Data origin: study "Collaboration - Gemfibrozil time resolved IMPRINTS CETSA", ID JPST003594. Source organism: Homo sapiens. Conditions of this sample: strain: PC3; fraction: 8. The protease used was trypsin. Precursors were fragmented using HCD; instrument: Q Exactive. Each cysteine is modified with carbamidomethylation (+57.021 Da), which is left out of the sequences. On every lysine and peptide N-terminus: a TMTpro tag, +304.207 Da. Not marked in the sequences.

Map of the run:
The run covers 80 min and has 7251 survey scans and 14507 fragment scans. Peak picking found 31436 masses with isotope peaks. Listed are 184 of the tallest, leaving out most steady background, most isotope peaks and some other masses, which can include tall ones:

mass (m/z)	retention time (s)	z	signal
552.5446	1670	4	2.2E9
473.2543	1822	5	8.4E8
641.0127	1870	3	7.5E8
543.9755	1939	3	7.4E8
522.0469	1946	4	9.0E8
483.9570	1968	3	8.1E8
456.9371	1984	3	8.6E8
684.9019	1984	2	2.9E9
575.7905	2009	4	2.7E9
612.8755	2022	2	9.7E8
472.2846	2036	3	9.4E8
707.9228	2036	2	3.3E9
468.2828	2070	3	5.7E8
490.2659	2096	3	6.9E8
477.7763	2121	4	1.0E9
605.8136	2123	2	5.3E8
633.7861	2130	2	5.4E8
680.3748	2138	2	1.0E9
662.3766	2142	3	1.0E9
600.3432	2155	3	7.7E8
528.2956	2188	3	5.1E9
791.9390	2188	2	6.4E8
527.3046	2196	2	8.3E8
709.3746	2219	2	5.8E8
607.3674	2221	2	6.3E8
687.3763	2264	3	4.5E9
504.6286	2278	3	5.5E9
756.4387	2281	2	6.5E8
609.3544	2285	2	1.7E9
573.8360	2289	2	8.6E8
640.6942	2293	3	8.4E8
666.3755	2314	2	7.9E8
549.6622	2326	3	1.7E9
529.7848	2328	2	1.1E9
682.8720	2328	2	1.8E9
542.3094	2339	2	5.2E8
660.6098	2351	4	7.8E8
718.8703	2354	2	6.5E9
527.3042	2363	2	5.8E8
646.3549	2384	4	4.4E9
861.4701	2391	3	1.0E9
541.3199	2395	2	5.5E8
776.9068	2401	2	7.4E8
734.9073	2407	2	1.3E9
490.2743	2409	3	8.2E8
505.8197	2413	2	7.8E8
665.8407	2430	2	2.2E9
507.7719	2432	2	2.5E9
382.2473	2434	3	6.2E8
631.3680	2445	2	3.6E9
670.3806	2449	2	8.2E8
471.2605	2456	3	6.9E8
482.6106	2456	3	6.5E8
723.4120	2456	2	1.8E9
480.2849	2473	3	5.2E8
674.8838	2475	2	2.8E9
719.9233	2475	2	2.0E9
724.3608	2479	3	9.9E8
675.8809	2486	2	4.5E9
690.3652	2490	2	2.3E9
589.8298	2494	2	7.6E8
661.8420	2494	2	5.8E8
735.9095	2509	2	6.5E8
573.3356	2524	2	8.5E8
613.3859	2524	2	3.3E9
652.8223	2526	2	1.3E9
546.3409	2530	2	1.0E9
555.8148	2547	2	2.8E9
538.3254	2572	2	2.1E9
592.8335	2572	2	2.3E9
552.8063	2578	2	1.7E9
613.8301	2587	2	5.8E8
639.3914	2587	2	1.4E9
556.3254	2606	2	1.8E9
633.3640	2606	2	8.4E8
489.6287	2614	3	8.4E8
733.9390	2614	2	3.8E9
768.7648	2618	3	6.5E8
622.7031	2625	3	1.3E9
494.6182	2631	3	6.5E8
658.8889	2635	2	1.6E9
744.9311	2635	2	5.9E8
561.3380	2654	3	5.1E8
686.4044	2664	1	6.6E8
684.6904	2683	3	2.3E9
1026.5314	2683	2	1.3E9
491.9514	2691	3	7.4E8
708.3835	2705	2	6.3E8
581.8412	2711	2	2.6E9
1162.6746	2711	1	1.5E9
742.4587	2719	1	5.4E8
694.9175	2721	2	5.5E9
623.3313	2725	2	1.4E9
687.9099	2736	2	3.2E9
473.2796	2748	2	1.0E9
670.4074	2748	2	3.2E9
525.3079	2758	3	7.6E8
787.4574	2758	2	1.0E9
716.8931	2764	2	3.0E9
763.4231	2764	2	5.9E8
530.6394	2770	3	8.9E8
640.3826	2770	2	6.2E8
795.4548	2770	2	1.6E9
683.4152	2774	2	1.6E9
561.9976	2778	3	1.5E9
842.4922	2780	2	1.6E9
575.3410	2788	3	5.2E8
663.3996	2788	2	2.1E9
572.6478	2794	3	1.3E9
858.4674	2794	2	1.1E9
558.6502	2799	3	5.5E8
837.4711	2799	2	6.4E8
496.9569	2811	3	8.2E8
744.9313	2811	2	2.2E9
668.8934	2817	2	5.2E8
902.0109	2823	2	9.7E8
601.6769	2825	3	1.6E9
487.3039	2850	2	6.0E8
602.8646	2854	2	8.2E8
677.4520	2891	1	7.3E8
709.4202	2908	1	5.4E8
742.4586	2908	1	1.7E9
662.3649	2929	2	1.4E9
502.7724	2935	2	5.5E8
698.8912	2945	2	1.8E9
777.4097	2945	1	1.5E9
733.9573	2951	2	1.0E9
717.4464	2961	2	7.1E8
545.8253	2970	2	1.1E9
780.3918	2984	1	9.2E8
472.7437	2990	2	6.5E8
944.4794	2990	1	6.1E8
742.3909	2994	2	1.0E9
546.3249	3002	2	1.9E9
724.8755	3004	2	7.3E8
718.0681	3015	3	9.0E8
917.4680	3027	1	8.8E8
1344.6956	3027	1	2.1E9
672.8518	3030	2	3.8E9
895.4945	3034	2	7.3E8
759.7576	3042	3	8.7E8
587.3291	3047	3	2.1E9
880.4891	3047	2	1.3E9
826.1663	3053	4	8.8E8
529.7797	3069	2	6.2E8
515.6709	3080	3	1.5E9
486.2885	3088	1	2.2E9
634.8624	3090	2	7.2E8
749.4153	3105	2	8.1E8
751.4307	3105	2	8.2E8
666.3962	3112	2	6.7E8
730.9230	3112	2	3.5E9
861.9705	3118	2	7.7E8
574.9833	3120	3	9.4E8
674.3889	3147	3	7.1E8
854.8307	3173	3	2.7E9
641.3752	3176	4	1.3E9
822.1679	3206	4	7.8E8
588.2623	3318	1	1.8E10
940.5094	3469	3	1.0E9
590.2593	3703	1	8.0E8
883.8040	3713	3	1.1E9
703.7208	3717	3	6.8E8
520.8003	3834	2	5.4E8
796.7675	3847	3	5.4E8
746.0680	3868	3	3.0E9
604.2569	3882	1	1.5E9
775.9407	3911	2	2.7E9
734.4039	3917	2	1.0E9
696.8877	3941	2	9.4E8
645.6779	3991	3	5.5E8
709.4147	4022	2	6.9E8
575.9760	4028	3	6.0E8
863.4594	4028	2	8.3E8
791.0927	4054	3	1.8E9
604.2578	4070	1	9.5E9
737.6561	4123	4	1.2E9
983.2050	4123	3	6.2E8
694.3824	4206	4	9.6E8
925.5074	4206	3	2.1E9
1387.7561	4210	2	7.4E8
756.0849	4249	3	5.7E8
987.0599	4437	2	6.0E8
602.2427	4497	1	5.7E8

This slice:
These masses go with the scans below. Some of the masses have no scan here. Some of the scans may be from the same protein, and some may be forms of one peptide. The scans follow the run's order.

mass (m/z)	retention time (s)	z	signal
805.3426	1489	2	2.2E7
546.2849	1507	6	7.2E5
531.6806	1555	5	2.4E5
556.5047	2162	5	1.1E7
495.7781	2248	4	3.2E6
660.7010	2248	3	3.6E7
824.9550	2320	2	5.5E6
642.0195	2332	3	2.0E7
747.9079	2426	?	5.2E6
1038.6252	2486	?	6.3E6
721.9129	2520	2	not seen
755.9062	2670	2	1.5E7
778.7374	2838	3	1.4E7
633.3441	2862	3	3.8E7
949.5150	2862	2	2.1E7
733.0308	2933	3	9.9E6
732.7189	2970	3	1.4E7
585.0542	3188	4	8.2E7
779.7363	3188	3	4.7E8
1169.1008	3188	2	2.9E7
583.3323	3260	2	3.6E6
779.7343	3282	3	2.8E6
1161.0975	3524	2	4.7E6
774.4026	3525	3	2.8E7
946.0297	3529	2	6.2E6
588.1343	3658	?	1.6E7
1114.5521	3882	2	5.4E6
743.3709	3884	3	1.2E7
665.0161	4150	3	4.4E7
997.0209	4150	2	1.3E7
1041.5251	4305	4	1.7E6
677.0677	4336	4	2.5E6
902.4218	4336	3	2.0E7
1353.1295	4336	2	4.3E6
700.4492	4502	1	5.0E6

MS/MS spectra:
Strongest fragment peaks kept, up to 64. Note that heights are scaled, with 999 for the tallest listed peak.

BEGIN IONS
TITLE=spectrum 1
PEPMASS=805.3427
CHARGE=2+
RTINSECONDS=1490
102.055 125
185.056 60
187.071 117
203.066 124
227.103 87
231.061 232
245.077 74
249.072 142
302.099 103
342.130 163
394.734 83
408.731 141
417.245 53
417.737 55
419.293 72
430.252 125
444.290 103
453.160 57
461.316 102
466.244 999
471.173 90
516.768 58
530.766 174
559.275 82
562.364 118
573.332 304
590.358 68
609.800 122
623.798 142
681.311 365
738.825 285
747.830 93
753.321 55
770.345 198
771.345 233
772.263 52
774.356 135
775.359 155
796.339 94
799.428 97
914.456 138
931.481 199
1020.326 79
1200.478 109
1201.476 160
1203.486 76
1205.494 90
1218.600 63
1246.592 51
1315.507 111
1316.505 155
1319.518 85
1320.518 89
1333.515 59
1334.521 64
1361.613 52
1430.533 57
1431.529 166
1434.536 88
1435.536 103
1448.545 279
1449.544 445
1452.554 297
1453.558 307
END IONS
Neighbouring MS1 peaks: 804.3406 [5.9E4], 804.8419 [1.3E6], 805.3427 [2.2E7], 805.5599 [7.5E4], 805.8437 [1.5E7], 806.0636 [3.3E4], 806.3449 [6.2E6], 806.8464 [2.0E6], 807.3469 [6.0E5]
Suggested sequence: REPEDEGEDDD, probability 0.99
Protein: Acidic leucine-rich nuclear phosphoprotein 32 family member A (ANP32A, P39687)
Identified fragments: y2 at 249.072; y9 at 1020.326; b1 at 461.316; b2 at 590.358; b5 at 931.481; b5 2+ at 466.244; b6 2+ at 530.766; b7 2+ at 559.275; b8 at 1246.592; b8 2+ at 623.798; b9 at 1361.613; b9 2+ at 681.311; b10 2+ at 738.825; y2-H2O at 231.061; b2-NH3 at 573.332; b4-NH3 at 799.428; b5-NH3 at 914.456; a2 at 562.364; a8 at 1218.600; prec-H2O 2+ at 796.339; EG internal at 187.071; EP internal at 227.103; ED internal at 245.077; DEG internal at 302.099; PED internal at 342.130; EPED internal at 471.173; imm E at 102.055

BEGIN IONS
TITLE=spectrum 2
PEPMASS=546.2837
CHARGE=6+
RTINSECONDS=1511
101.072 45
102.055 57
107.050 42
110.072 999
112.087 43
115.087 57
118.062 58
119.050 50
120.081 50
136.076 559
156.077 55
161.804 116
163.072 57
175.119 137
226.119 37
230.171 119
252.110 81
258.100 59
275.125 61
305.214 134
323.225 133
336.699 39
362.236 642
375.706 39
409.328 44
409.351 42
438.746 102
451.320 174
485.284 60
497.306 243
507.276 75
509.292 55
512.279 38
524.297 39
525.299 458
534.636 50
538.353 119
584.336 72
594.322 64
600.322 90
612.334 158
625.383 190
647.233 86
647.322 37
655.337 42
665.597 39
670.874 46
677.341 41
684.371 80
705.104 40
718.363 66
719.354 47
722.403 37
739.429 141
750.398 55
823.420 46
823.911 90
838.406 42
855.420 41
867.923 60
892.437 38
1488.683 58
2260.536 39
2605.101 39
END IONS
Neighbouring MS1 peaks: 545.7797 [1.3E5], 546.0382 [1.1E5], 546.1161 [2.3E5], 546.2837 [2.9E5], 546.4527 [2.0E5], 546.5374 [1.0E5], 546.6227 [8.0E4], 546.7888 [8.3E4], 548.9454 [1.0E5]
Suggested sequence: GYSPTHREEEYGKN[+0.9840]HHNSSK isolated at M+2, probability 0.85 / GYSPTHREEEYGKNHHNSSK isolated at M+3, probability 0.05
A deamidated peptide is hard to tell from a heavier isotope of the unmodified one.
Protein: Filaggrin (FLG, P20930), a common contaminant
Identified fragments, assuming the first: y1 at 451.320; y2 at 538.353; y3 at 625.383; y4 at 739.429; y5 2+ at 438.746; y6 2+ at 507.276; y10 3+ at 594.322; b1 at 362.236; b2 at 525.299; b3 at 612.334; y4-NH3 at 722.403; a2 at 497.306; a3 at 584.336; HN internal at 252.110; HH internal at 275.125; imm E at 102.055; imm H at 110.072; imm R-NH3 at 112.087; imm Y at 136.076; cleaved tag at 305.214

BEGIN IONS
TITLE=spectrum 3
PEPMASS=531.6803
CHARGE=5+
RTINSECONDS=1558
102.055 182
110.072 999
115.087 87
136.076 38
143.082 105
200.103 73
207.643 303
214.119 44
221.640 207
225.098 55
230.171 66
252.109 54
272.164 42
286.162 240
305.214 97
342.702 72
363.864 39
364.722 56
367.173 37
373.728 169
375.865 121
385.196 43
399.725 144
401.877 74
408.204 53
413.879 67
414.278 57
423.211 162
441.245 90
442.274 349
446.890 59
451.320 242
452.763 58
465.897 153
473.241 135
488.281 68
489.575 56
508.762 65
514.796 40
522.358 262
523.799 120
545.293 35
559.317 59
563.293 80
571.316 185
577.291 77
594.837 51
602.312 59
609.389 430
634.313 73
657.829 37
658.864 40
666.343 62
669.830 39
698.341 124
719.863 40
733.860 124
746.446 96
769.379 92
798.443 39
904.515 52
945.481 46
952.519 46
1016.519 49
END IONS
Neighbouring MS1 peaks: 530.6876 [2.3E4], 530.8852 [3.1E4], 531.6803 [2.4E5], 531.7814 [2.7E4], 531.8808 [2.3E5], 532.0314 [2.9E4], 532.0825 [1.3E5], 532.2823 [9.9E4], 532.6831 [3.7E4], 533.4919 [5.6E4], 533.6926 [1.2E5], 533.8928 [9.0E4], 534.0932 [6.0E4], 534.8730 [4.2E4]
Suggested sequence: HELNM[+15.9949]AHNAGAAAAAGTHSAK, probability 0.99
Protein: AT-rich interactive domain-containing protein 1B (ARID1B, Q8NFD5)
Identified fragments: y1 at 451.320; y2 at 522.358; y3 at 609.389; y4 at 746.446; y4 2+ at 373.728; y6 at 904.515; y6 2+ at 452.763; y7 2+ at 488.281; y8 2+ at 523.799; y9 2+ at 559.317; y10 2+ at 594.837; y12 2+ at 658.864; b1 at 442.274; b1 2+ at 221.640; b2 at 571.316; b2 2+ at 286.162; b3 2+ at 342.702; b4 at 798.443; b4 2+ at 399.725; b5 at 945.481; b5 2+ at 473.241; b6 at 1016.519; b6 2+ at 508.762; b7 2+ at 577.291; b7 3+ at 385.196; b8 2+ at 634.313; b8 3+ at 423.211; b9 2+ at 669.830; b9 3+ at 446.890; b10 2+ at 698.341; b10 3+ at 465.897; b11 2+ at 733.860; b11 3+ at 489.575; b12 2+ at 769.379; y4-H2O 2+ at 364.722; y8-H2O 2+ at 514.796; b6-CH4SO at 952.519; a1 at 414.278; AA-CO internal at 115.087; AA internal at 143.082; AGA internal at 200.103; AAA internal at 214.119; HS internal at 225.098; HN internal at 252.109; AGTH internal at 367.173; imm E at 102.055; imm H at 110.072; cleaved tag at 305.214

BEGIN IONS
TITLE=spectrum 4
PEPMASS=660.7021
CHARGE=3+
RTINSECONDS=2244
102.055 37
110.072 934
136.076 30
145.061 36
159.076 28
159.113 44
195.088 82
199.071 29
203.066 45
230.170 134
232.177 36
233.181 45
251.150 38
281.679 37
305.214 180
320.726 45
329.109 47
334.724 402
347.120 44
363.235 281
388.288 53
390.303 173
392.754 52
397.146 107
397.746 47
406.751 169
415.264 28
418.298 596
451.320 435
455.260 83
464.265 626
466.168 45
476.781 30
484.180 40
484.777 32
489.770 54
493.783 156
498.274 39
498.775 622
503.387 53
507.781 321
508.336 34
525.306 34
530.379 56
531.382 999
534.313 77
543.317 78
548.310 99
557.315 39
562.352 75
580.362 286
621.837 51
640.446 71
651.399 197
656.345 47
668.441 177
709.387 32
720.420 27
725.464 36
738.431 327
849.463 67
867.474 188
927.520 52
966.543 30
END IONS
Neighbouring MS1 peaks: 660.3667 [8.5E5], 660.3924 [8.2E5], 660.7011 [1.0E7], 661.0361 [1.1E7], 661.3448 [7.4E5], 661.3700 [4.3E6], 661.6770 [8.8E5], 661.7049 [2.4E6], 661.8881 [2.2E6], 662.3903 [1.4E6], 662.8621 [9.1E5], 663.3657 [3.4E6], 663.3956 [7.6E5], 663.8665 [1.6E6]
Suggested sequence: IIHGSDSVESAEK, probability 0.99
Protein: Nucleoside diphosphate kinase A (NME1, P15531)
Identified fragments: y1 at 451.320; y2 at 580.362; y3 at 651.399; y4 at 738.431; y5 at 867.474; y6 at 966.543; b1 at 418.298; b2 at 531.382; b3 at 668.441; b3 2+ at 334.724; b4 at 725.464; b4 2+ at 363.235; b5 2+ at 406.751; b6 at 927.520; b6 2+ at 464.265; b7 2+ at 507.781; b8 2+ at 557.315; b9 2+ at 621.837; y2-H2O at 562.352; y2-H2O 2+ at 281.679; y4-H2O at 720.420; y5-H2O at 849.463; b5-H2O 2+ at 397.746; b6-H2O 2+ at 455.260; b7-H2O 2+ at 498.775; b8-H2O 2+ at 548.310; b10-H2O 2+ at 656.345; a1 at 390.303; a2 at 503.387; a3 at 640.446; GS internal at 145.061; SA internal at 159.076; HG internal at 195.088; SD internal at 203.066; IH internal at 251.150; GSDS internal at 347.120; HGSD internal at 397.146; imm E at 102.055; imm H at 110.072; cleaved tag at 305.214

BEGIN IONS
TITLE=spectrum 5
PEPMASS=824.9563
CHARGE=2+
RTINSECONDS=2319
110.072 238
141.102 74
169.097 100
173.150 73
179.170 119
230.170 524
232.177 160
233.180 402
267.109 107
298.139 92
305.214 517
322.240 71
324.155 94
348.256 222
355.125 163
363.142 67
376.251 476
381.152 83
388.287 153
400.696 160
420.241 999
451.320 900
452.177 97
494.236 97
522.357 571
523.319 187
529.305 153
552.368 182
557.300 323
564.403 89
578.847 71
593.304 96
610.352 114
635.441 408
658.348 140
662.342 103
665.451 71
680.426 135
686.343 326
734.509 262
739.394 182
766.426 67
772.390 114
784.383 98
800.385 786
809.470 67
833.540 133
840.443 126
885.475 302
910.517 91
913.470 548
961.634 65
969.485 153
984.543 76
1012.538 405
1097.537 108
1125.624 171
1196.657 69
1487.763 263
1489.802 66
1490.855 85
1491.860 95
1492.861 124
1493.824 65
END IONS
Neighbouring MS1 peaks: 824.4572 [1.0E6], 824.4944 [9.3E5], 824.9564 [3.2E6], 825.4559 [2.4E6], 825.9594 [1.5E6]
Suggested sequence: AFSETEQTK, probability 0.99
Protein: eIF5-mimic protein 1 (BZW2, Q9Y6E2)
Identified fragments: y1 at 451.320; y2 at 552.368; y3 at 680.426; y4 at 809.470; y5 at 910.517; b1 at 376.251; b2 at 523.319; b3 at 610.352; b4 at 739.394; b5 at 840.443; b6 at 969.485; b7 at 1097.537; a1 at 348.256; cleaved tag at 305.214
Probable co-eluting peptide: DHENIVIAK, charge 2, m/z 823.99; its peaks: y2 at 522.357; b2 at 557.300; y3 at 635.441; b3 at 686.343; y4 at 734.509; b4 at 800.385; b5 at 913.470; y6 at 961.634; b6 at 1012.538; b7 at 1125.624; b8 at 1196.657

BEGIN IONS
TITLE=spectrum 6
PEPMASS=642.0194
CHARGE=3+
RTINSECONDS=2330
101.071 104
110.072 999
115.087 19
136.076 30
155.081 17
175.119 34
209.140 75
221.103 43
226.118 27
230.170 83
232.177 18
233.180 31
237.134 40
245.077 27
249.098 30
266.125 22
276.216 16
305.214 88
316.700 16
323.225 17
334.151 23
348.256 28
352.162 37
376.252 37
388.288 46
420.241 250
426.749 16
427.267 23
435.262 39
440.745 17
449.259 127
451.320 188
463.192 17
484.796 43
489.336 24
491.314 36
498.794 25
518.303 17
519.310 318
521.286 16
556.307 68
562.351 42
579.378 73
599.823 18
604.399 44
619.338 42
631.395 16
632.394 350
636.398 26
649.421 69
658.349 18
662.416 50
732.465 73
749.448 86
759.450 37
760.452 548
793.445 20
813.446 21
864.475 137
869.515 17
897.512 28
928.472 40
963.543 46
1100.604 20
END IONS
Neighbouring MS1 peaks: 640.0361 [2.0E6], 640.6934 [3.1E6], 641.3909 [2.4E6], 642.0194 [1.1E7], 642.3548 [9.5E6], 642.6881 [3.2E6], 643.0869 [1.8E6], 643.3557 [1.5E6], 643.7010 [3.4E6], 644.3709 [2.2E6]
Suggested sequence: DVLQHVDSM[+15.9949]QK, probability 0.99
Protein: Monoglyceride lipase (MGLL, Q99685)
Identified fragments: y1 at 451.320; y2 at 579.378; y4 at 813.446; y5 at 928.472; b1 at 420.241; b2 at 519.310; b3 at 632.394; b4 at 760.452; b5 at 897.512; b5 2+ at 449.259; b6 2+ at 498.794; b7 2+ at 556.307; b8 2+ at 599.823; y2-NH3 at 562.351; y3-CH4SO at 662.416; y4-CH4SO at 749.448; y5-CH4SO at 864.475; y6-CH4SO at 963.543; y7-CH4SO at 1100.604; b5-NH3 2+ at 440.745; a2 at 491.314; a3 at 604.399; a5 at 869.515; HV-CO internal at 209.140; HV internal at 237.134; QH internal at 266.125; HVD internal at 352.162; imm Q at 101.071; imm H at 110.072; cleaved tag at 305.214

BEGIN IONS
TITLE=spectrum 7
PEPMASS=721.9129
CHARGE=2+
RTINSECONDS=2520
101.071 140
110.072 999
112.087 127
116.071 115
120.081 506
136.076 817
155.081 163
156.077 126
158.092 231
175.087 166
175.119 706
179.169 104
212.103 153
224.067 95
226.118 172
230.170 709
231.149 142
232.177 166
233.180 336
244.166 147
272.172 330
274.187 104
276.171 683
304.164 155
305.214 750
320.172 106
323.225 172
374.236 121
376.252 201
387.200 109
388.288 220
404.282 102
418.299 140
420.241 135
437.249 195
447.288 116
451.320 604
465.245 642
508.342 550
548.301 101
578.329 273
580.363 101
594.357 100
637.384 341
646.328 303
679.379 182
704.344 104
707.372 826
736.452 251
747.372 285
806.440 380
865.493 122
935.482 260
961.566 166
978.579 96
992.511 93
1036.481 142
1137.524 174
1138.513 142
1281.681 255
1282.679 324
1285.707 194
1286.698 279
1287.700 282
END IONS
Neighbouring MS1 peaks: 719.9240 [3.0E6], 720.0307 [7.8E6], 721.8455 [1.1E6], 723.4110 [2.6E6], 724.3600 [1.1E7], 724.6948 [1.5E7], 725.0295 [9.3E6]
Suggested sequence: CLEVEGK, probability 0.99
Protein: Translationally-controlled tumor protein (TPT1, P13693)
Identified fragments: y1 at 451.320; y2 at 508.342; y3 at 637.384; y4 at 736.452; y5 at 865.493; y6 at 978.579; b1 at 465.245; b2 at 578.329; b3 at 707.372; b4 at 806.440; b5 at 935.482; b6 at 992.511; a1 at 437.249; a3 at 679.379; cleaved tag at 305.214

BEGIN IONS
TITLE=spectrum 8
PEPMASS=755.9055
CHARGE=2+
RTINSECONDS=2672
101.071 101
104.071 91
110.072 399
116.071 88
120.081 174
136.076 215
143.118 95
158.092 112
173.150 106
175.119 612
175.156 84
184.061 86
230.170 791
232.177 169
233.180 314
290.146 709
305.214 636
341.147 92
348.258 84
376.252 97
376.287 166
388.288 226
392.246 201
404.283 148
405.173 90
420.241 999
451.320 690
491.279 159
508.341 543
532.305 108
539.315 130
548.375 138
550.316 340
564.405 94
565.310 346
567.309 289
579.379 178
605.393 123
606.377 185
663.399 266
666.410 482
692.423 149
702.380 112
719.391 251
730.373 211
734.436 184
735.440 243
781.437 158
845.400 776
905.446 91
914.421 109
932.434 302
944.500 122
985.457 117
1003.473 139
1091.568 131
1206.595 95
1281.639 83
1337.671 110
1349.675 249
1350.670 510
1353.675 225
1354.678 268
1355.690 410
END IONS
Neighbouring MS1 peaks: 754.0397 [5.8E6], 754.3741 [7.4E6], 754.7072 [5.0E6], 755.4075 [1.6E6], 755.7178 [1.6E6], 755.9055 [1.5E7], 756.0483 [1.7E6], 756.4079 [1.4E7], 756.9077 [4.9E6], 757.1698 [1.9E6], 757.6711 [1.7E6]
Suggested sequence: DFYDSAGK, probability 0.99
Protein: Lysosomal Pro-X carboxypeptidase (PRCP, P42785)
Identified fragments: y1 at 451.320; y2 at 508.341; y3 at 579.379; y4 at 666.410; y5 at 781.437; y6 at 944.500; y7 at 1091.568; b1 at 420.241; b2 at 567.309; b3 at 730.373; b4 at 845.400; b5 at 932.434; b6 at 1003.473; b5-H2O at 914.421; b6-H2O at 985.457; a1 at 392.246; a2 at 539.315; a3 at 702.380; imm F at 120.081; imm Y at 136.076; cleaved tag at 305.214

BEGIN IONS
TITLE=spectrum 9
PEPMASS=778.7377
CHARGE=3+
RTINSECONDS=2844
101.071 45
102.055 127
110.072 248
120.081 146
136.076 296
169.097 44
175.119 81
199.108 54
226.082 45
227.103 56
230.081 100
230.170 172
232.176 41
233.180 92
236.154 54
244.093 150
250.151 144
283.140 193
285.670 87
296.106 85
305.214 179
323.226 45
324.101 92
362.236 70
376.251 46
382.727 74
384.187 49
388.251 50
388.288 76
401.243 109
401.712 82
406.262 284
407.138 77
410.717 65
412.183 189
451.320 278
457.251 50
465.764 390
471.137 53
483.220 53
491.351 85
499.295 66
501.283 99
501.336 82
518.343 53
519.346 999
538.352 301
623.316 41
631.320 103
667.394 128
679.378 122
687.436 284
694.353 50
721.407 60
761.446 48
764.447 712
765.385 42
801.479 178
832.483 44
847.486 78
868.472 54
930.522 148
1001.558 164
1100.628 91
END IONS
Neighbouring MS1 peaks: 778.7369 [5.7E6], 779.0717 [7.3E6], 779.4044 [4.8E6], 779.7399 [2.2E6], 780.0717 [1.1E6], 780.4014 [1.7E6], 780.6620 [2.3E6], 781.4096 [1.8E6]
Suggested sequence: TIPANEAVCYM[+15.9949]PESK, probability 0.99
Protein: Isoleucine--tRNA ligase, mitochondrial (IARS2, Q9NSE4)
Identified fragments: y1 at 451.320; y2 at 538.352; y3 at 667.394; y4 at 764.447; y4 2+ at 382.727; b1 at 406.262; b2 at 519.346; b4 at 687.436; b5 at 801.479; b6 at 930.522; b7 at 1001.558; b8 at 1100.628; y5-CH4SO at 847.486; b2-H2O at 501.336; a2 at 491.351; PA internal at 169.097; PE-CO internal at 199.108; NE-H2O internal at 226.082; PE internal at 227.103; NE internal at 244.093; PAN internal at 283.140; CY-CO internal at 296.106; CY internal at 324.101; PANE internal at 412.183; CYM[+15.9949] internal at 471.137; PANEA internal at 483.220; imm E at 102.055; imm Y at 136.076; cleaved tag at 305.214

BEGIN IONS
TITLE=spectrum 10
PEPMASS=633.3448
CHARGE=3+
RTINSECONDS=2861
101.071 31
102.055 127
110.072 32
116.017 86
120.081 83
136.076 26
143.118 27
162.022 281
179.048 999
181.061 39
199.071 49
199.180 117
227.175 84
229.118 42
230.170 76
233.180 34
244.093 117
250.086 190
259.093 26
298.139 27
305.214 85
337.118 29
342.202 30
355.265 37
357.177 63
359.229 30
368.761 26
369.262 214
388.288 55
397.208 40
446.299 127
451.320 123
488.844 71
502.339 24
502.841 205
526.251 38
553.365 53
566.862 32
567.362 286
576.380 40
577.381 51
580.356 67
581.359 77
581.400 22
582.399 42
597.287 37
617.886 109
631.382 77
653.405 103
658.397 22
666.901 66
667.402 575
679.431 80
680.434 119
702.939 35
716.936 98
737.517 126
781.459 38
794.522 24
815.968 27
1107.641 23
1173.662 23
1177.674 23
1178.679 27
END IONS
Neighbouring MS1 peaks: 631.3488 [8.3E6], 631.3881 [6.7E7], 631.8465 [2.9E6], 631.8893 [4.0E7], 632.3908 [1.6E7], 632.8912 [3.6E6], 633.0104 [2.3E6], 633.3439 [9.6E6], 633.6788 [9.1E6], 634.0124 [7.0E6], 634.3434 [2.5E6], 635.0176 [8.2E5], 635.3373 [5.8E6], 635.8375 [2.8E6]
Suggested sequence: KPGLEEAVESAC, probability 0.99
Protein: Isoleucine--tRNA ligase, mitochondrial (IARS2, Q9NSE4)
Identified fragments: y1 at 179.048; y2 at 250.086; y3 at 337.118; b1 at 737.517; b1 2+ at 369.262; b3 2+ at 446.299; b4 2+ at 502.841; b5 2+ at 567.362; b7 2+ at 667.402; b8 2+ at 716.936; b9 2+ at 781.459; b7-H2O 2+ at 658.397; b10-H2O 2+ at 815.968; VE internal at 229.118; EE internal at 259.093; PGLE internal at 397.208; PGLEE internal at 526.251; PGLEEA internal at 597.287; imm E at 102.055; cleaved tag at 305.214

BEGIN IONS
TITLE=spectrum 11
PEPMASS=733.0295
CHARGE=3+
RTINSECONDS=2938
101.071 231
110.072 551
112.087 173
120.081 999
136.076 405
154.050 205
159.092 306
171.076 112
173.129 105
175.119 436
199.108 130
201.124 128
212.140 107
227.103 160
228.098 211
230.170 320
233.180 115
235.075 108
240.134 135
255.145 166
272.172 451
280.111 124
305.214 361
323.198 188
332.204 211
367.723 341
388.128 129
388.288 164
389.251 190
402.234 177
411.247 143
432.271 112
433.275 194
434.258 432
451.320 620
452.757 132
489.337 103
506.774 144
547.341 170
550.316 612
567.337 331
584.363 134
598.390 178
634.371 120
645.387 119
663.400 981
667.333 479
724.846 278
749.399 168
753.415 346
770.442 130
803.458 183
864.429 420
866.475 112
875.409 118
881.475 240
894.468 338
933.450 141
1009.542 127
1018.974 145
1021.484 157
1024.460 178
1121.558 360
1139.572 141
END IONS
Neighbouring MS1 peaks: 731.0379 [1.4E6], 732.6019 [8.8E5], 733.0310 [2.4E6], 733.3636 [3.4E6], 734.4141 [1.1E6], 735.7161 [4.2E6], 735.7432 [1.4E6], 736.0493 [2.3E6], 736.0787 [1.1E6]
Suggested sequence: ELSDDCFQQWGVRPR, probability 0.99
Protein: Lysosomal Pro-X carboxypeptidase (PRCP, P42785)
Identified fragments: y1 at 175.119; y2 at 272.172; y5 at 584.363; y6 at 770.442; y10 2+ at 667.333; y11 2+ at 724.846; b1 at 434.258; b2 at 547.341; b3 at 634.371; b4 at 749.399; b5 at 864.429; b6 at 1024.460; y2-NH3 at 255.145; y3-NH3 at 411.247; y5-NH3 at 567.337; y6-NH3 at 753.415; y7-NH3 at 881.475; y8-NH3 at 1009.542; imm Q at 101.071; imm R-NH3 at 112.087; imm F at 120.081; imm W at 159.092; cleaved tag at 305.214

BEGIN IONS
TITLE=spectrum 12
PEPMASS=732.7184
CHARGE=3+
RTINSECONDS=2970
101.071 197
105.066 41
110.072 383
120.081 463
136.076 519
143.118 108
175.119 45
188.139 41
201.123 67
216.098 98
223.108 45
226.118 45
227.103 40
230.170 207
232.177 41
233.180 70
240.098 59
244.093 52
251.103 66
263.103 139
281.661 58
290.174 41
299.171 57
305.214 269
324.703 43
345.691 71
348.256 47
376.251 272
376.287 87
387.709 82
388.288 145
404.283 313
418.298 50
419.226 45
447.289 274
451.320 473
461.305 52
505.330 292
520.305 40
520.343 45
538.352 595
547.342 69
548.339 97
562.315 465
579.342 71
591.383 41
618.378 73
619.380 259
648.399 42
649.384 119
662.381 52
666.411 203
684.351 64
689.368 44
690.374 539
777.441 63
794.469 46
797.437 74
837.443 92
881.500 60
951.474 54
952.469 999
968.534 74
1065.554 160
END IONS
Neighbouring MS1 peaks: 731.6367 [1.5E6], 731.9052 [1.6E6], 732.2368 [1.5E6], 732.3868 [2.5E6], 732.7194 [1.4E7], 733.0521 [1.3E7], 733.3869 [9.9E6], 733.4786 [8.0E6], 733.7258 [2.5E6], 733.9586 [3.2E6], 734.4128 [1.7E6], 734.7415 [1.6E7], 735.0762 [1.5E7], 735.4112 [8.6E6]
Suggested sequence: AADQFDIYSSQQSK, probability 0.99
Protein: UPF0461 protein C5orf24 (C5orf24, Q7Z6I8)
Identified fragments: y1 at 451.320; y2 at 538.352; y3 at 666.411; y4 at 794.469; y5 at 881.500; y6 at 968.534; b1 at 376.251; b2 at 447.289; b3 at 562.315; b4 at 690.374; b5 at 837.443; b6 at 952.469; b7 at 1065.554; y2-H2O at 520.343; y3-H2O at 648.399; y3-NH3 at 649.384; y3-H2O 2+ at 324.703; y4-NH3 at 777.441; a1 at 348.256; a4 at 662.381; SQ internal at 216.098; YS-CO internal at 223.108; DQ internal at 244.093; YS internal at 251.103; FD internal at 263.103; imm Q at 101.071; imm F at 120.081; imm Y at 136.076; cleaved tag at 305.214

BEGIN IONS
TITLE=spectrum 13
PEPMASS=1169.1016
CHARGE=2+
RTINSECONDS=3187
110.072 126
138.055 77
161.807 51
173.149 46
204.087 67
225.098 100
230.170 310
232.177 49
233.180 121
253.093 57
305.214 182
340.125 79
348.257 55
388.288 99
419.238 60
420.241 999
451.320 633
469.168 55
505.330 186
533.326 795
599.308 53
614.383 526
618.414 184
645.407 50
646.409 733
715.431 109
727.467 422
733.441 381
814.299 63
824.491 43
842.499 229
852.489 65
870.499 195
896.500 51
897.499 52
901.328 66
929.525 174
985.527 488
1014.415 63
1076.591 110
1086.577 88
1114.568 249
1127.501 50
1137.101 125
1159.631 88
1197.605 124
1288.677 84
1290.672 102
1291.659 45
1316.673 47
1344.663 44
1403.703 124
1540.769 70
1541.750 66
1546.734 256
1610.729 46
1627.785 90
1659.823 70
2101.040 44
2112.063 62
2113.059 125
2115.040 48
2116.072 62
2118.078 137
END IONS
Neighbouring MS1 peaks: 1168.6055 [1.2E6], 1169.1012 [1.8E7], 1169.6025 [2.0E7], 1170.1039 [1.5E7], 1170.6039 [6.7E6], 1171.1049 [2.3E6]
Suggested sequence: DLISHDEM[+15.9949]FSDIYK, probability 0.99
Protein: Translationally-controlled tumor protein (TPT1, P13693)
Identified fragments: y1 at 451.320; y2 at 614.383; y3 at 727.467; y4 at 842.499; y5 at 929.525; y6 at 1076.591; b1 at 420.241; b2 at 533.326; b3 at 646.409; b4 at 733.441; b5 at 870.499; b6 at 985.527; b7 at 1114.568; b11 at 1610.729; y7-CH4SO at 1159.631; y8-CH4SO at 1288.677; y9-CH4SO at 1403.703; y10-CH4SO at 1540.769; y11-CH4SO at 1627.785; b4-H2O at 715.431; b5-H2O at 852.489; b8-CH4SO at 1197.605; b11-CH4SO at 1546.734; b12-CH4SO at 1659.823; a2 at 505.330; a3 at 618.414; a7 at 1086.577; prec-CH4SO 2+ at 1137.101; SH internal at 225.098; HD internal at 253.093; SHD internal at 340.125; SHDE internal at 469.168; imm H at 110.072; cleaved tag at 305.214

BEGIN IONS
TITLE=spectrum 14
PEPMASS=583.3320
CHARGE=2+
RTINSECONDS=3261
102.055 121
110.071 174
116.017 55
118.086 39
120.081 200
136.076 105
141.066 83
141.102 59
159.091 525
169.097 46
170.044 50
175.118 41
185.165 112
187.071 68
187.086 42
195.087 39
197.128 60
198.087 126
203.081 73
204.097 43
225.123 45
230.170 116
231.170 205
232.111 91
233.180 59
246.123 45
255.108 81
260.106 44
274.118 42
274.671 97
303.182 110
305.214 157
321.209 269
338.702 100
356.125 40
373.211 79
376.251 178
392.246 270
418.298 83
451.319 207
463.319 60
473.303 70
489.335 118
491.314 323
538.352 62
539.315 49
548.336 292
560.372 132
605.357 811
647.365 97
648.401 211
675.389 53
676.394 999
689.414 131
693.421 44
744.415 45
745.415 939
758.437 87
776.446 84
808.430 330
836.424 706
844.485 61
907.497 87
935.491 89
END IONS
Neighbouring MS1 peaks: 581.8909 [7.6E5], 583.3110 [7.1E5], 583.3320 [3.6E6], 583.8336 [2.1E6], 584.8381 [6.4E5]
Suggested sequence: SVGGACVLV, probability 0.99
Protein: Large ribosomal subunit protein uL15 (RPL27A, P46776)
Identified fragments: y1 at 118.086; y2 at 231.170; b1 at 392.246; b2 at 491.314; b3 at 548.336; b4 at 605.357; b5 at 676.394; b6 at 836.424; b7 at 935.491; b2-H2O at 473.303; a2 at 463.319; a5 at 648.401; a6 at 808.430; a7 at 907.497; cleaved tag at 305.214

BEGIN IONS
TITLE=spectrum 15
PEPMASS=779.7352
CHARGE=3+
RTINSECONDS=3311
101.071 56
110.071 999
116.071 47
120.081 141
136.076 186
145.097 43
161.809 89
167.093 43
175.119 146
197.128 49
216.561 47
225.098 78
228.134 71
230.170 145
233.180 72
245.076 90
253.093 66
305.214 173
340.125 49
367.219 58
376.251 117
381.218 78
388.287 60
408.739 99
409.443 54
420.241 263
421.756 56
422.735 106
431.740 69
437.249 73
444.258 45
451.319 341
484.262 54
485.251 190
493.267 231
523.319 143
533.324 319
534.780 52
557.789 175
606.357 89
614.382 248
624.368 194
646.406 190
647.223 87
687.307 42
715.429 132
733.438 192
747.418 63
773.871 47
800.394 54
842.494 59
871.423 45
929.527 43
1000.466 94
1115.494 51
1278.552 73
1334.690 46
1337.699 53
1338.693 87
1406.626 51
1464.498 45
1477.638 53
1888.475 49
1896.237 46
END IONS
Same neutral mass as scan 13, in a different charge state, but 2 min later. Recurring here: that scan's b1, b2, b3, b4, y1, y2, y4 and y5.
Suggested sequence: DLISHDEM[+15.9949]FSDIYK, probability 0.99
Protein: Translationally-controlled tumor protein (TPT1, P13693)
Identified fragments: y1 at 451.319; y2 at 614.382; y4 at 842.494; y5 at 929.527; b1 at 420.241; b2 at 533.324; b3 at 646.406; b4 at 733.438; b6 2+ at 493.267; b7 2+ at 557.789; b4-H2O at 715.429; b6-H2O 2+ at 484.262; SH internal at 225.098; DE internal at 245.076; HD internal at 253.093; SHD internal at 340.125; imm H at 110.071; imm F at 120.081; imm Y at 136.076; cleaved tag at 305.214

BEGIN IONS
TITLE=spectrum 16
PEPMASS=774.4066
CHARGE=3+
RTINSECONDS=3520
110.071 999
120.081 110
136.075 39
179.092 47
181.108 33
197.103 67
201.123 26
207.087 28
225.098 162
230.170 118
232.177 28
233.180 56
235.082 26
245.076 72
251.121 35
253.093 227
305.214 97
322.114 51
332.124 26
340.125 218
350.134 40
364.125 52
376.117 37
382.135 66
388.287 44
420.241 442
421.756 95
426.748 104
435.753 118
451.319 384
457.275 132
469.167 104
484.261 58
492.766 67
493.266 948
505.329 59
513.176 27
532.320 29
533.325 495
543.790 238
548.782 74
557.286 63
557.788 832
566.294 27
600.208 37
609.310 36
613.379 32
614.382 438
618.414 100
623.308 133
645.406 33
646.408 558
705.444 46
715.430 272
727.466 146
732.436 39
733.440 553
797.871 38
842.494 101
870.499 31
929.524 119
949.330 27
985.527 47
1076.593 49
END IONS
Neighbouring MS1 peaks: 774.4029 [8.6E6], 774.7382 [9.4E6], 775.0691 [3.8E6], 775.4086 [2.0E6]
Against scan 15, this peptide measures about 15.99 Da lighter. Shared peaks include scan 15's b3, b4, b6 2+, b7 2+, y1, y2, y4 and y5.
Suggested sequence: DLISHDEMFSDIYK, probability 0.99
Protein: Translationally-controlled tumor protein (TPT1, P13693)
Identified fragments: y1 at 451.319; y2 at 614.382; y3 at 727.466; y4 at 842.494; y5 at 929.524; y6 at 1076.593; b1 at 420.241; b2 at 533.325; b3 at 646.408; b4 at 733.440; b5 at 870.499; b5 2+ at 435.753; b6 at 985.527; b6 2+ at 493.266; b7 2+ at 557.788; b8 2+ at 623.308; b11 2+ at 797.871; b4-H2O at 715.430; b5-H2O 2+ at 426.748; b6-H2O 2+ at 484.261; b7-H2O 2+ at 548.782; a2 at 505.329; a3 at 618.414; a4 at 705.444; SH-CO internal at 197.103; IS internal at 201.123; SH-H2O internal at 207.087; SH internal at 225.098; DE internal at 245.076; HD internal at 253.093; SHD-H2O internal at 322.114; FSD-H2O internal at 332.124; SHD internal at 340.125; FSD internal at 350.134; HDE-H2O internal at 364.125; DEM internal at 376.117; HDE internal at 382.135; SHDE internal at 469.167; HDEM internal at 513.176; imm H at 110.071; imm F at 120.081; imm Y at 136.075; cleaved tag at 305.214

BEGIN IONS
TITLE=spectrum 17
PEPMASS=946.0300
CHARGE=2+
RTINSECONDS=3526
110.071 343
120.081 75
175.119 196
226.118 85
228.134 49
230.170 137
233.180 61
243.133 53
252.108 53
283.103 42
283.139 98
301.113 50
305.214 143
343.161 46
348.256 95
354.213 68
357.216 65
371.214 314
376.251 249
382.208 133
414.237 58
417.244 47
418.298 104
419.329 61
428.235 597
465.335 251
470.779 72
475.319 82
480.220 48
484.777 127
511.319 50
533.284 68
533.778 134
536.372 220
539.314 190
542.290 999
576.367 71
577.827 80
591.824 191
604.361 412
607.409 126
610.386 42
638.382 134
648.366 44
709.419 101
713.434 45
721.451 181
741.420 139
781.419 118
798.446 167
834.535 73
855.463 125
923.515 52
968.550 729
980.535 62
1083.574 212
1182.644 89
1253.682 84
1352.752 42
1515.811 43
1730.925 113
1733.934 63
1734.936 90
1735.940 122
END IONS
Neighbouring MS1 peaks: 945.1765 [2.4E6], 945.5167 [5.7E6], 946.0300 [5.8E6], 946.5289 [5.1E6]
Suggested sequence: AYVAVDGIPQGVLER, probability 0.99
Protein: Beta-galactosidase (GLB1, P16278)
Identified fragments: y1 at 175.119; y3 at 417.244; y7 at 798.446; y9 at 968.550; y9 2+ at 484.777; y10 at 1083.574; y10 2+ at 542.290; y11 at 1182.644; y11 2+ at 591.824; y12 at 1253.682; y13 at 1352.752; y14 at 1515.811; b1 at 376.251; b2 at 539.314; b3 at 638.382; b4 at 709.419; b6 at 923.515; b7 at 980.535; y7-NH3 at 781.419; y10-H2O 2+ at 533.284; y10-NH3 2+ at 533.778; a1 at 348.256; a2 at 511.319; a3 at 610.386; PQ internal at 226.118; LE internal at 243.133; PQG internal at 283.139; AVDG internal at 343.161; PQGV internal at 382.208; cleaved tag at 305.214

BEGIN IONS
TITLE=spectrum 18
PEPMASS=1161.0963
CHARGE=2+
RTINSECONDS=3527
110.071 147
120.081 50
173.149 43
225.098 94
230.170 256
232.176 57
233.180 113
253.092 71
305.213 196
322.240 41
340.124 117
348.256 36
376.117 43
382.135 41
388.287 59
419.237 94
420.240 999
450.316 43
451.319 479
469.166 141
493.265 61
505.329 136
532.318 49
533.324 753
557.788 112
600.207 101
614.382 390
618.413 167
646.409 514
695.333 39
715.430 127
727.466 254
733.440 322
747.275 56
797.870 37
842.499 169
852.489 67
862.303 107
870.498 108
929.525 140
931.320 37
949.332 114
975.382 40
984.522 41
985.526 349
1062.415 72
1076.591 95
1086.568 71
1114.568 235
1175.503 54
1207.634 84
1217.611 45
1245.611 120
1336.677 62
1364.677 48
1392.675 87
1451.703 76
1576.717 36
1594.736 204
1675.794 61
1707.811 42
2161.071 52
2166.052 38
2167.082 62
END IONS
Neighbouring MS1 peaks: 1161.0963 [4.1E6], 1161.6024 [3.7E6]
The same neutral mass as scan 16, at another charge and at about the same time. The peaks in common include that scan's b7 2+, b11 2+, y1, y2, y3, y4, y5 and y6.
Suggested sequence: DLISHDEMFSDIYK, probability 0.90
Protein: Translationally-controlled tumor protein (TPT1, P13693)
Identified fragments: y1 at 451.319; y2 at 614.382; y3 at 727.466; y4 at 842.499; y5 at 929.525; y6 at 1076.591; y7 at 1207.634; y8 at 1336.677; y9 at 1451.703; y11 at 1675.794; b1 at 420.240; b2 at 533.324; b3 at 646.409; b4 at 733.440; b5 at 870.498; b6 at 985.526; b7 at 1114.568; b7 2+ at 557.788; b8 at 1245.611; b9 at 1392.675; b11 at 1594.736; b11 2+ at 797.870; b12 at 1707.811; b4-H2O at 715.430; b5-H2O at 852.489; b11-H2O at 1576.717; a2 at 505.329; a3 at 618.413; a7 at 1086.568; a8 at 1217.611; a9 at 1364.677; SH internal at 225.098; HD internal at 253.092; SHD internal at 340.124; DEM internal at 376.117; HDE internal at 382.135; SHDE internal at 469.166; imm H at 110.071; imm F at 120.081; cleaved tag at 305.213

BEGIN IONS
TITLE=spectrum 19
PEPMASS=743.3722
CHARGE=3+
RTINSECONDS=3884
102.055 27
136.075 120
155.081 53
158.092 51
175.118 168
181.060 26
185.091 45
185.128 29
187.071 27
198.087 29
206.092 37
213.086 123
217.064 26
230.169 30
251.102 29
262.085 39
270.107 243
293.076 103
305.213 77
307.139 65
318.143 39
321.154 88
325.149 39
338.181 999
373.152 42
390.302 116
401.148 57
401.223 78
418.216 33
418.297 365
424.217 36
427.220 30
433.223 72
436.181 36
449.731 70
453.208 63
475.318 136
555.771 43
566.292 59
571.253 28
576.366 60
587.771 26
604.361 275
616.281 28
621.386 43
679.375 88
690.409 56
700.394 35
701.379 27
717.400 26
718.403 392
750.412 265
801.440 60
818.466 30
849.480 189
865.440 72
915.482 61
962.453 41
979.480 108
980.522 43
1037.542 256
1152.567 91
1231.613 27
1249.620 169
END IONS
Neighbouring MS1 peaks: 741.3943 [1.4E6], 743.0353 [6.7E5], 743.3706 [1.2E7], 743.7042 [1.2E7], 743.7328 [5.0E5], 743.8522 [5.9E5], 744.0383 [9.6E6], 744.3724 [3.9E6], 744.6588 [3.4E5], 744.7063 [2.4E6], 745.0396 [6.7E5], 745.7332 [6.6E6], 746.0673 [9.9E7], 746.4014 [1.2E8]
Suggested sequence: IGENM[+15.9949]NPDGMVALLDYR, probability 0.99
Protein: Translationally-controlled tumor protein (TPT1, P13693)
Identified fragments: y1 at 175.118; y2 at 338.181; y3 at 453.208; y4 at 566.292; y5 at 679.375; y6 at 750.412; y7 at 849.480; y8 at 980.522; y9 at 1037.542; y10 at 1152.567; y11 at 1249.620; b1 at 418.297; b2 at 475.318; b3 at 604.361; b4 at 718.403; b5 at 865.440; b6 at 979.480; y1-NH3 at 158.092; y2-NH3 at 321.154; y3-NH3 at 436.181; y11-H2O at 1231.613; b4-H2O at 700.394; b4-NH3 at 701.379; b5-CH4SO at 801.440; b6-CH4SO at 915.482; b6-NH3 at 962.453; a1 at 390.302; a3 at 576.366; a4 at 690.409; PD-CO internal at 185.091; AL internal at 185.128; GE internal at 187.071; PD internal at 213.086; NM[+15.9949] internal at 262.085; PDG internal at 270.107; PDGM internal at 401.148; PDGMVA internal at 571.253; imm E at 102.055; imm Y at 136.075; cleaved tag at 305.213

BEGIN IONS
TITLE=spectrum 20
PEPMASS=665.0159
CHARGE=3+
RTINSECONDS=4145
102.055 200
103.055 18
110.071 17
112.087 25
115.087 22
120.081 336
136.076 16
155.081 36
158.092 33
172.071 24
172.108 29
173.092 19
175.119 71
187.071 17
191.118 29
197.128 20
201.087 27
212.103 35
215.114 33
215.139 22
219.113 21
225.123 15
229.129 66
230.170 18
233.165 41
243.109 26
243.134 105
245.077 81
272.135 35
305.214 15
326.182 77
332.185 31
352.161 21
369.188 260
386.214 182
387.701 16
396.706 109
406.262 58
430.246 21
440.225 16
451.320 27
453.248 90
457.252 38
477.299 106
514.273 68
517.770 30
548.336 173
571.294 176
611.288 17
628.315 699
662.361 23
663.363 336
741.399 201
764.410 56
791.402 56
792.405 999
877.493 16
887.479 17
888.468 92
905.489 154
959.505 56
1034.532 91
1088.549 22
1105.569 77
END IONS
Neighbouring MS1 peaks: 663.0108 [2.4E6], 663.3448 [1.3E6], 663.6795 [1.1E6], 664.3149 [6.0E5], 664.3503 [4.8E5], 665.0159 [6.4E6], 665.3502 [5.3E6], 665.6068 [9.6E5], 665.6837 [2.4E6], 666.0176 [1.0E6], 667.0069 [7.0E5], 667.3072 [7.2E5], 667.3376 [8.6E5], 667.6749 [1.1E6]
Suggested sequence: TAADELEAFLGGGAPGGR, probability 0.99
Protein: Rab-like protein 6 (RABL6, Q3YEC7)
Identified fragments: y1 at 175.119; y4 at 386.214; y5 at 457.252; y5 2+ at 229.129; y6 at 514.273; y7 at 571.294; y8 at 628.315; y9 at 741.399; y10 at 888.468; y11 at 959.505; y12 at 1088.549; b1 at 406.262; b2 at 477.299; b3 at 548.336; b4 at 663.363; b5 at 792.405; b6 at 905.489; b7 at 1034.532; b8 at 1105.569; y1-NH3 at 158.092; y2-NH3 at 215.114; y3-NH3 at 272.135; y4-NH3 at 369.188; y5-NH3 at 440.225; y8-NH3 at 611.288; b6-H2O at 887.479; a5 at 764.410; a6 at 877.493; PG internal at 155.081; GGG internal at 172.071; EA-CO internal at 173.092; AD internal at 187.071; AF-CO internal at 191.118; EA internal at 201.087; PGG internal at 212.103; EL-CO internal at 215.139; AF internal at 219.113; EL-H2O internal at 225.123; GGGA internal at 243.109; EL internal at 243.134; DE internal at 245.077; imm E at 102.055; imm R-NH3 at 112.087; imm F at 120.081; cleaved tag at 305.214

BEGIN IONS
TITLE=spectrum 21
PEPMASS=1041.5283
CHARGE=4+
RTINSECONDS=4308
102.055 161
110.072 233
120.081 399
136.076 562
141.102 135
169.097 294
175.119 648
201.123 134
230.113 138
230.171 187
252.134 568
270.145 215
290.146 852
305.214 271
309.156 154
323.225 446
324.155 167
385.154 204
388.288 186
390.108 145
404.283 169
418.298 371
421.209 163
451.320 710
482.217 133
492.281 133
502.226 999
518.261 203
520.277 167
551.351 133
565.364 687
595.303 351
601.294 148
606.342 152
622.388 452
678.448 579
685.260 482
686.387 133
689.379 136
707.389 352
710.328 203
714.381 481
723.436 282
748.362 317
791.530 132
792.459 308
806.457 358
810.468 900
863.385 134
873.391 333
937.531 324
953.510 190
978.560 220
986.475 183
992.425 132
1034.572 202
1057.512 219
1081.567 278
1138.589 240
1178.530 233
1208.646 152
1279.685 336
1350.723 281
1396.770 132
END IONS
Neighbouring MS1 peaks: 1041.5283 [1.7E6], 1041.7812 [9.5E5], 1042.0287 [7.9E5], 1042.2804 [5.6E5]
Suggested sequence: LFGTSPATEAAPPPPEPVPAAEGPATVQSVEDFVPDDR, probability 0.90
Protein: Rab-like protein 6 (RABL6, Q3YEC7)
Identified fragments: y1 at 175.119; y2 at 290.146; y4 at 502.226; y5 at 601.294; y6 at 748.362; y7 at 863.385; y8 at 992.425; y10 at 1178.530; b1 at 418.298; b2 at 565.364; b3 at 622.388; b4 at 723.436; b5 at 810.468; b7 at 978.560; b9 at 1208.646; b10 at 1279.685; b11 at 1350.723; b5-H2O at 792.459; PA-CO internal at 141.102; PA internal at 169.097; TV internal at 201.123; PAT-H2O internal at 252.134; PAT internal at 270.145; PPE internal at 324.155; PPPE internal at 421.209; PPPPE internal at 518.261; PPEPV internal at 520.277; imm E at 102.055; imm F at 120.081; cleaved tag at 305.214

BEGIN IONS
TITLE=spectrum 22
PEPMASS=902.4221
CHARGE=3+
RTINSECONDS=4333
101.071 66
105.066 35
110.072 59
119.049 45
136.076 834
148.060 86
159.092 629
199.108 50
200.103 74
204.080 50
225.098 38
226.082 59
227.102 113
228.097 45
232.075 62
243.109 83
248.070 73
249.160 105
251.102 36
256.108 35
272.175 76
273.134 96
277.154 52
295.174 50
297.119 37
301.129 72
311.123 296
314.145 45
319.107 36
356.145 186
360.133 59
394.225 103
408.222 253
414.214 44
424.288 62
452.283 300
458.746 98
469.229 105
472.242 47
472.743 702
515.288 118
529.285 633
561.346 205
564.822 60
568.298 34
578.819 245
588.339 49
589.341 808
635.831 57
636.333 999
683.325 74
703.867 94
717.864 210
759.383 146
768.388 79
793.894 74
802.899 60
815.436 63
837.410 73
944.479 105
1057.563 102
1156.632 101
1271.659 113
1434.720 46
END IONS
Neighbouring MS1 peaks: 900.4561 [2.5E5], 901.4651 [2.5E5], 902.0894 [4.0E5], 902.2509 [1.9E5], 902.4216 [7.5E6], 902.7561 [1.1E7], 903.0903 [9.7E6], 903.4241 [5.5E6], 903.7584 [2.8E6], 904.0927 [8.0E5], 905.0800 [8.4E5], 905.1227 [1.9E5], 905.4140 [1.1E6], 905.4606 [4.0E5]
Suggested sequence: FHPEELVDYTSCAQNWIYE, probability 0.99
Protein: Nucleoside diphosphate kinase A (NME1, P15531)
Identified fragments: y1 at 148.060; y2 at 311.123; b1 at 452.283; b2 at 589.341; b2 2+ at 295.174; b4 at 815.436; b4 2+ at 408.222; b5 at 944.479; b5 2+ at 472.743; b6 at 1057.563; b6 2+ at 529.285; b7 at 1156.632; b7 2+ at 578.819; b8 at 1271.659; b8 2+ at 636.333; b9 at 1434.720; b9 2+ at 717.864; b10 2+ at 768.388; b10-H2O 2+ at 759.383; b11-H2O 2+ at 802.899; a1 at 424.288; a2 at 561.346; PE-CO internal at 199.108; AQ internal at 200.103; CA-CO internal at 204.080; PE internal at 227.102; CA internal at 232.075; QN internal at 243.109; SC internal at 248.070; IY-CO internal at 249.160; NW-CO internal at 273.134; IY internal at 277.154; NW internal at 301.129; AQN internal at 314.145; SCA internal at 319.107; PEE internal at 356.145; CAQ internal at 360.133; NWI internal at 414.214; PEEL internal at 469.229; PEELV internal at 568.298; PEELVD internal at 683.325; imm Q at 101.071; imm H at 110.072; imm Y at 136.076; imm W at 159.092

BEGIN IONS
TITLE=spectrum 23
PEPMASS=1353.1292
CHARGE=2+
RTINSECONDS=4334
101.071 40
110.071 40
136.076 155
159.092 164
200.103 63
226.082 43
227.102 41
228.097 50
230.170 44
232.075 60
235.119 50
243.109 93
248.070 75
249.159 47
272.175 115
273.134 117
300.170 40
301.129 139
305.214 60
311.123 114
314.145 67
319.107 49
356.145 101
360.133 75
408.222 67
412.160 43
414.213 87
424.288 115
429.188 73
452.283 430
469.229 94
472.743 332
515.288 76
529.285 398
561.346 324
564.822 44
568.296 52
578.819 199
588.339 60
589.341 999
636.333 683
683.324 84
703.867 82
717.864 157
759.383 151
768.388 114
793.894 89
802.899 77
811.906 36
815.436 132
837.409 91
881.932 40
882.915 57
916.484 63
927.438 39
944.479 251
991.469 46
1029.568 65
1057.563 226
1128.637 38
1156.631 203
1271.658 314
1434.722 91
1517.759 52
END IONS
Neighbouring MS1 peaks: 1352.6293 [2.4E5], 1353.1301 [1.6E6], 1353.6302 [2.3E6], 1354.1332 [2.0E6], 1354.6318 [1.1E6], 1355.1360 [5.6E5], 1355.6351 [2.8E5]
Same neutral mass as scan 22, in a different charge state and at about the same time. The peaks in common include scan 22's b5, b6, b7, b8, b9, b9 2+, b10 2+ and y2.
Suggested sequence: FHPEELVDYTSCAQNWIYE, probability 0.99
Protein: Nucleoside diphosphate kinase A (NME1, P15531)
Identified fragments: y2 at 311.123; b1 at 452.283; b2 at 589.341; b4 at 815.436; b5 at 944.479; b6 at 1057.563; b7 at 1156.631; b8 at 1271.658; b9 at 1434.722; b9 2+ at 717.864; b10 2+ at 768.388; b11 2+ at 811.906; b13 2+ at 927.438; b14 2+ at 991.469; b10-H2O at 1517.759; b10-H2O 2+ at 759.383; b11-H2O 2+ at 802.899; b12-H2O 2+ at 882.915; a1 at 424.288; a2 at 561.346; a5 at 916.484; a6 at 1029.568; a7 at 1128.637; AQ internal at 200.103; PE internal at 227.102; CA internal at 232.075; HP internal at 235.119; QN internal at 243.109; SC internal at 248.070; WI-CO internal at 272.175; NW-CO internal at 273.134; WI internal at 300.170; NW internal at 301.129; AQN internal at 314.145; SCA internal at 319.107; PEE internal at 356.145; CAQ internal at 360.133; NWI internal at 414.213; QNW internal at 429.188; PEEL internal at 469.229; PEELV internal at 568.296; PEELVD internal at 683.324; imm Q at 101.071; imm H at 110.071; imm Y at 136.076; imm W at 159.092; cleaved tag at 305.214

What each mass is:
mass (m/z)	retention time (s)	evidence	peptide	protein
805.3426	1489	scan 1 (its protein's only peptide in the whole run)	REPEDEGEDDD	ANP32A (rests on one peptide)
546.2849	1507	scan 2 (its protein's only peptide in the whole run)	GYSPTHREEEYGKN[+0.9840]HHNSSK isolated at M+2	FLG, a contaminant (rests on one peptide)
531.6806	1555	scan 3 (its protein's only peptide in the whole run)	HELNM[+15.9949]AHNAGAAAAAGTHSAK	ARID1B (rests on one peptide)
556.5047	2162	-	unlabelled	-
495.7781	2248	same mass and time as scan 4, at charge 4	IIHGSDSVESAEK	NME1
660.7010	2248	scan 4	IIHGSDSVESAEK	NME1
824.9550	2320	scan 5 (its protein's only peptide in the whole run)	AFSETEQTK	BZW2 (rests on one peptide)
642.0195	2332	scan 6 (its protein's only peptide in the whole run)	DVLQHVDSM[+15.9949]QK	MGLL (rests on one peptide)
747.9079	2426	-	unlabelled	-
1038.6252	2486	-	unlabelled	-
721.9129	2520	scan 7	CLEVEGK	TPT1
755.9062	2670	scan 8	DFYDSAGK	PRCP
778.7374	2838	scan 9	TIPANEAVCYM[+15.9949]PESK	IARS2
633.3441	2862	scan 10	KPGLEEAVESAC	IARS2
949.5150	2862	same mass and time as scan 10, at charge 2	KPGLEEAVESAC	IARS2
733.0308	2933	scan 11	ELSDDCFQQWGVRPR	PRCP
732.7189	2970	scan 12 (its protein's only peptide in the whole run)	AADQFDIYSSQQSK	C5orf24 (rests on one peptide)
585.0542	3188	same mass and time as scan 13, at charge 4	DLISHDEM[+15.9949]FSDIYK	TPT1
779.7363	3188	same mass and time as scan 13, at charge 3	DLISHDEM[+15.9949]FSDIYK	TPT1
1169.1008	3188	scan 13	DLISHDEM[+15.9949]FSDIYK	TPT1
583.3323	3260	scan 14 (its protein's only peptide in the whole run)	SVGGACVLV	RPL27A (rests on one peptide)
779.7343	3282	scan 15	DLISHDEM[+15.9949]FSDIYK	TPT1
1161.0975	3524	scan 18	DLISHDEMFSDIYK	TPT1
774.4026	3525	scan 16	DLISHDEMFSDIYK	TPT1
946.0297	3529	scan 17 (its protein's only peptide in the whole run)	AYVAVDGIPQGVLER	GLB1 (rests on one peptide)
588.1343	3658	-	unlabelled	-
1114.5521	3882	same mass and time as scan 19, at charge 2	IGENM[+15.9949]NPDGMVALLDYR	TPT1
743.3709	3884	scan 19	IGENM[+15.9949]NPDGMVALLDYR	TPT1
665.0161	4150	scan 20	TAADELEAFLGGGAPGGR	RABL6
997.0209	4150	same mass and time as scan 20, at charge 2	TAADELEAFLGGGAPGGR	RABL6
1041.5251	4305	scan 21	LFGTSPATEAAPPPPEPVPAAEGPATVQSVEDFVPDDR	RABL6
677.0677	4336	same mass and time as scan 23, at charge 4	FHPEELVDYTSCAQNWIYE	NME1
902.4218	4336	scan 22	FHPEELVDYTSCAQNWIYE	NME1
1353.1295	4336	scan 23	FHPEELVDYTSCAQNWIYE	NME1
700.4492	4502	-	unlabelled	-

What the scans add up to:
- Scans 4, 22 and 23: 2 peptides of Nucleoside diphosphate kinase A (NME1, P15531). These scans cover residues 116-128 and 134-152 of its 152 residues.
- Scans 7, 13, 15, 16, 18 and 19: 3 peptides of Translationally-controlled tumor protein (TPT1, P13693). These scans cover residues 6-19, 28-34 and 136-152 of its 172 residues.
- Scans 8 and 11: 2 peptides of Lysosomal Pro-X carboxypeptidase (PRCP, P42785). These scans cover residues 389-403 and 487-494 of its 496 residues.
- Scans 9 and 10: 2 peptides of Isoleucine--tRNA ligase, mitochondrial (IARS2, Q9NSE4). These scans cover residues 303-317 and 872-883 of its 1012 residues.
- Scans 20 and 21: 2 peptides of Rab-like protein 6 (RABL6, Q3YEC7). These scans cover residues 361-398 and 702-719 of its 729 residues.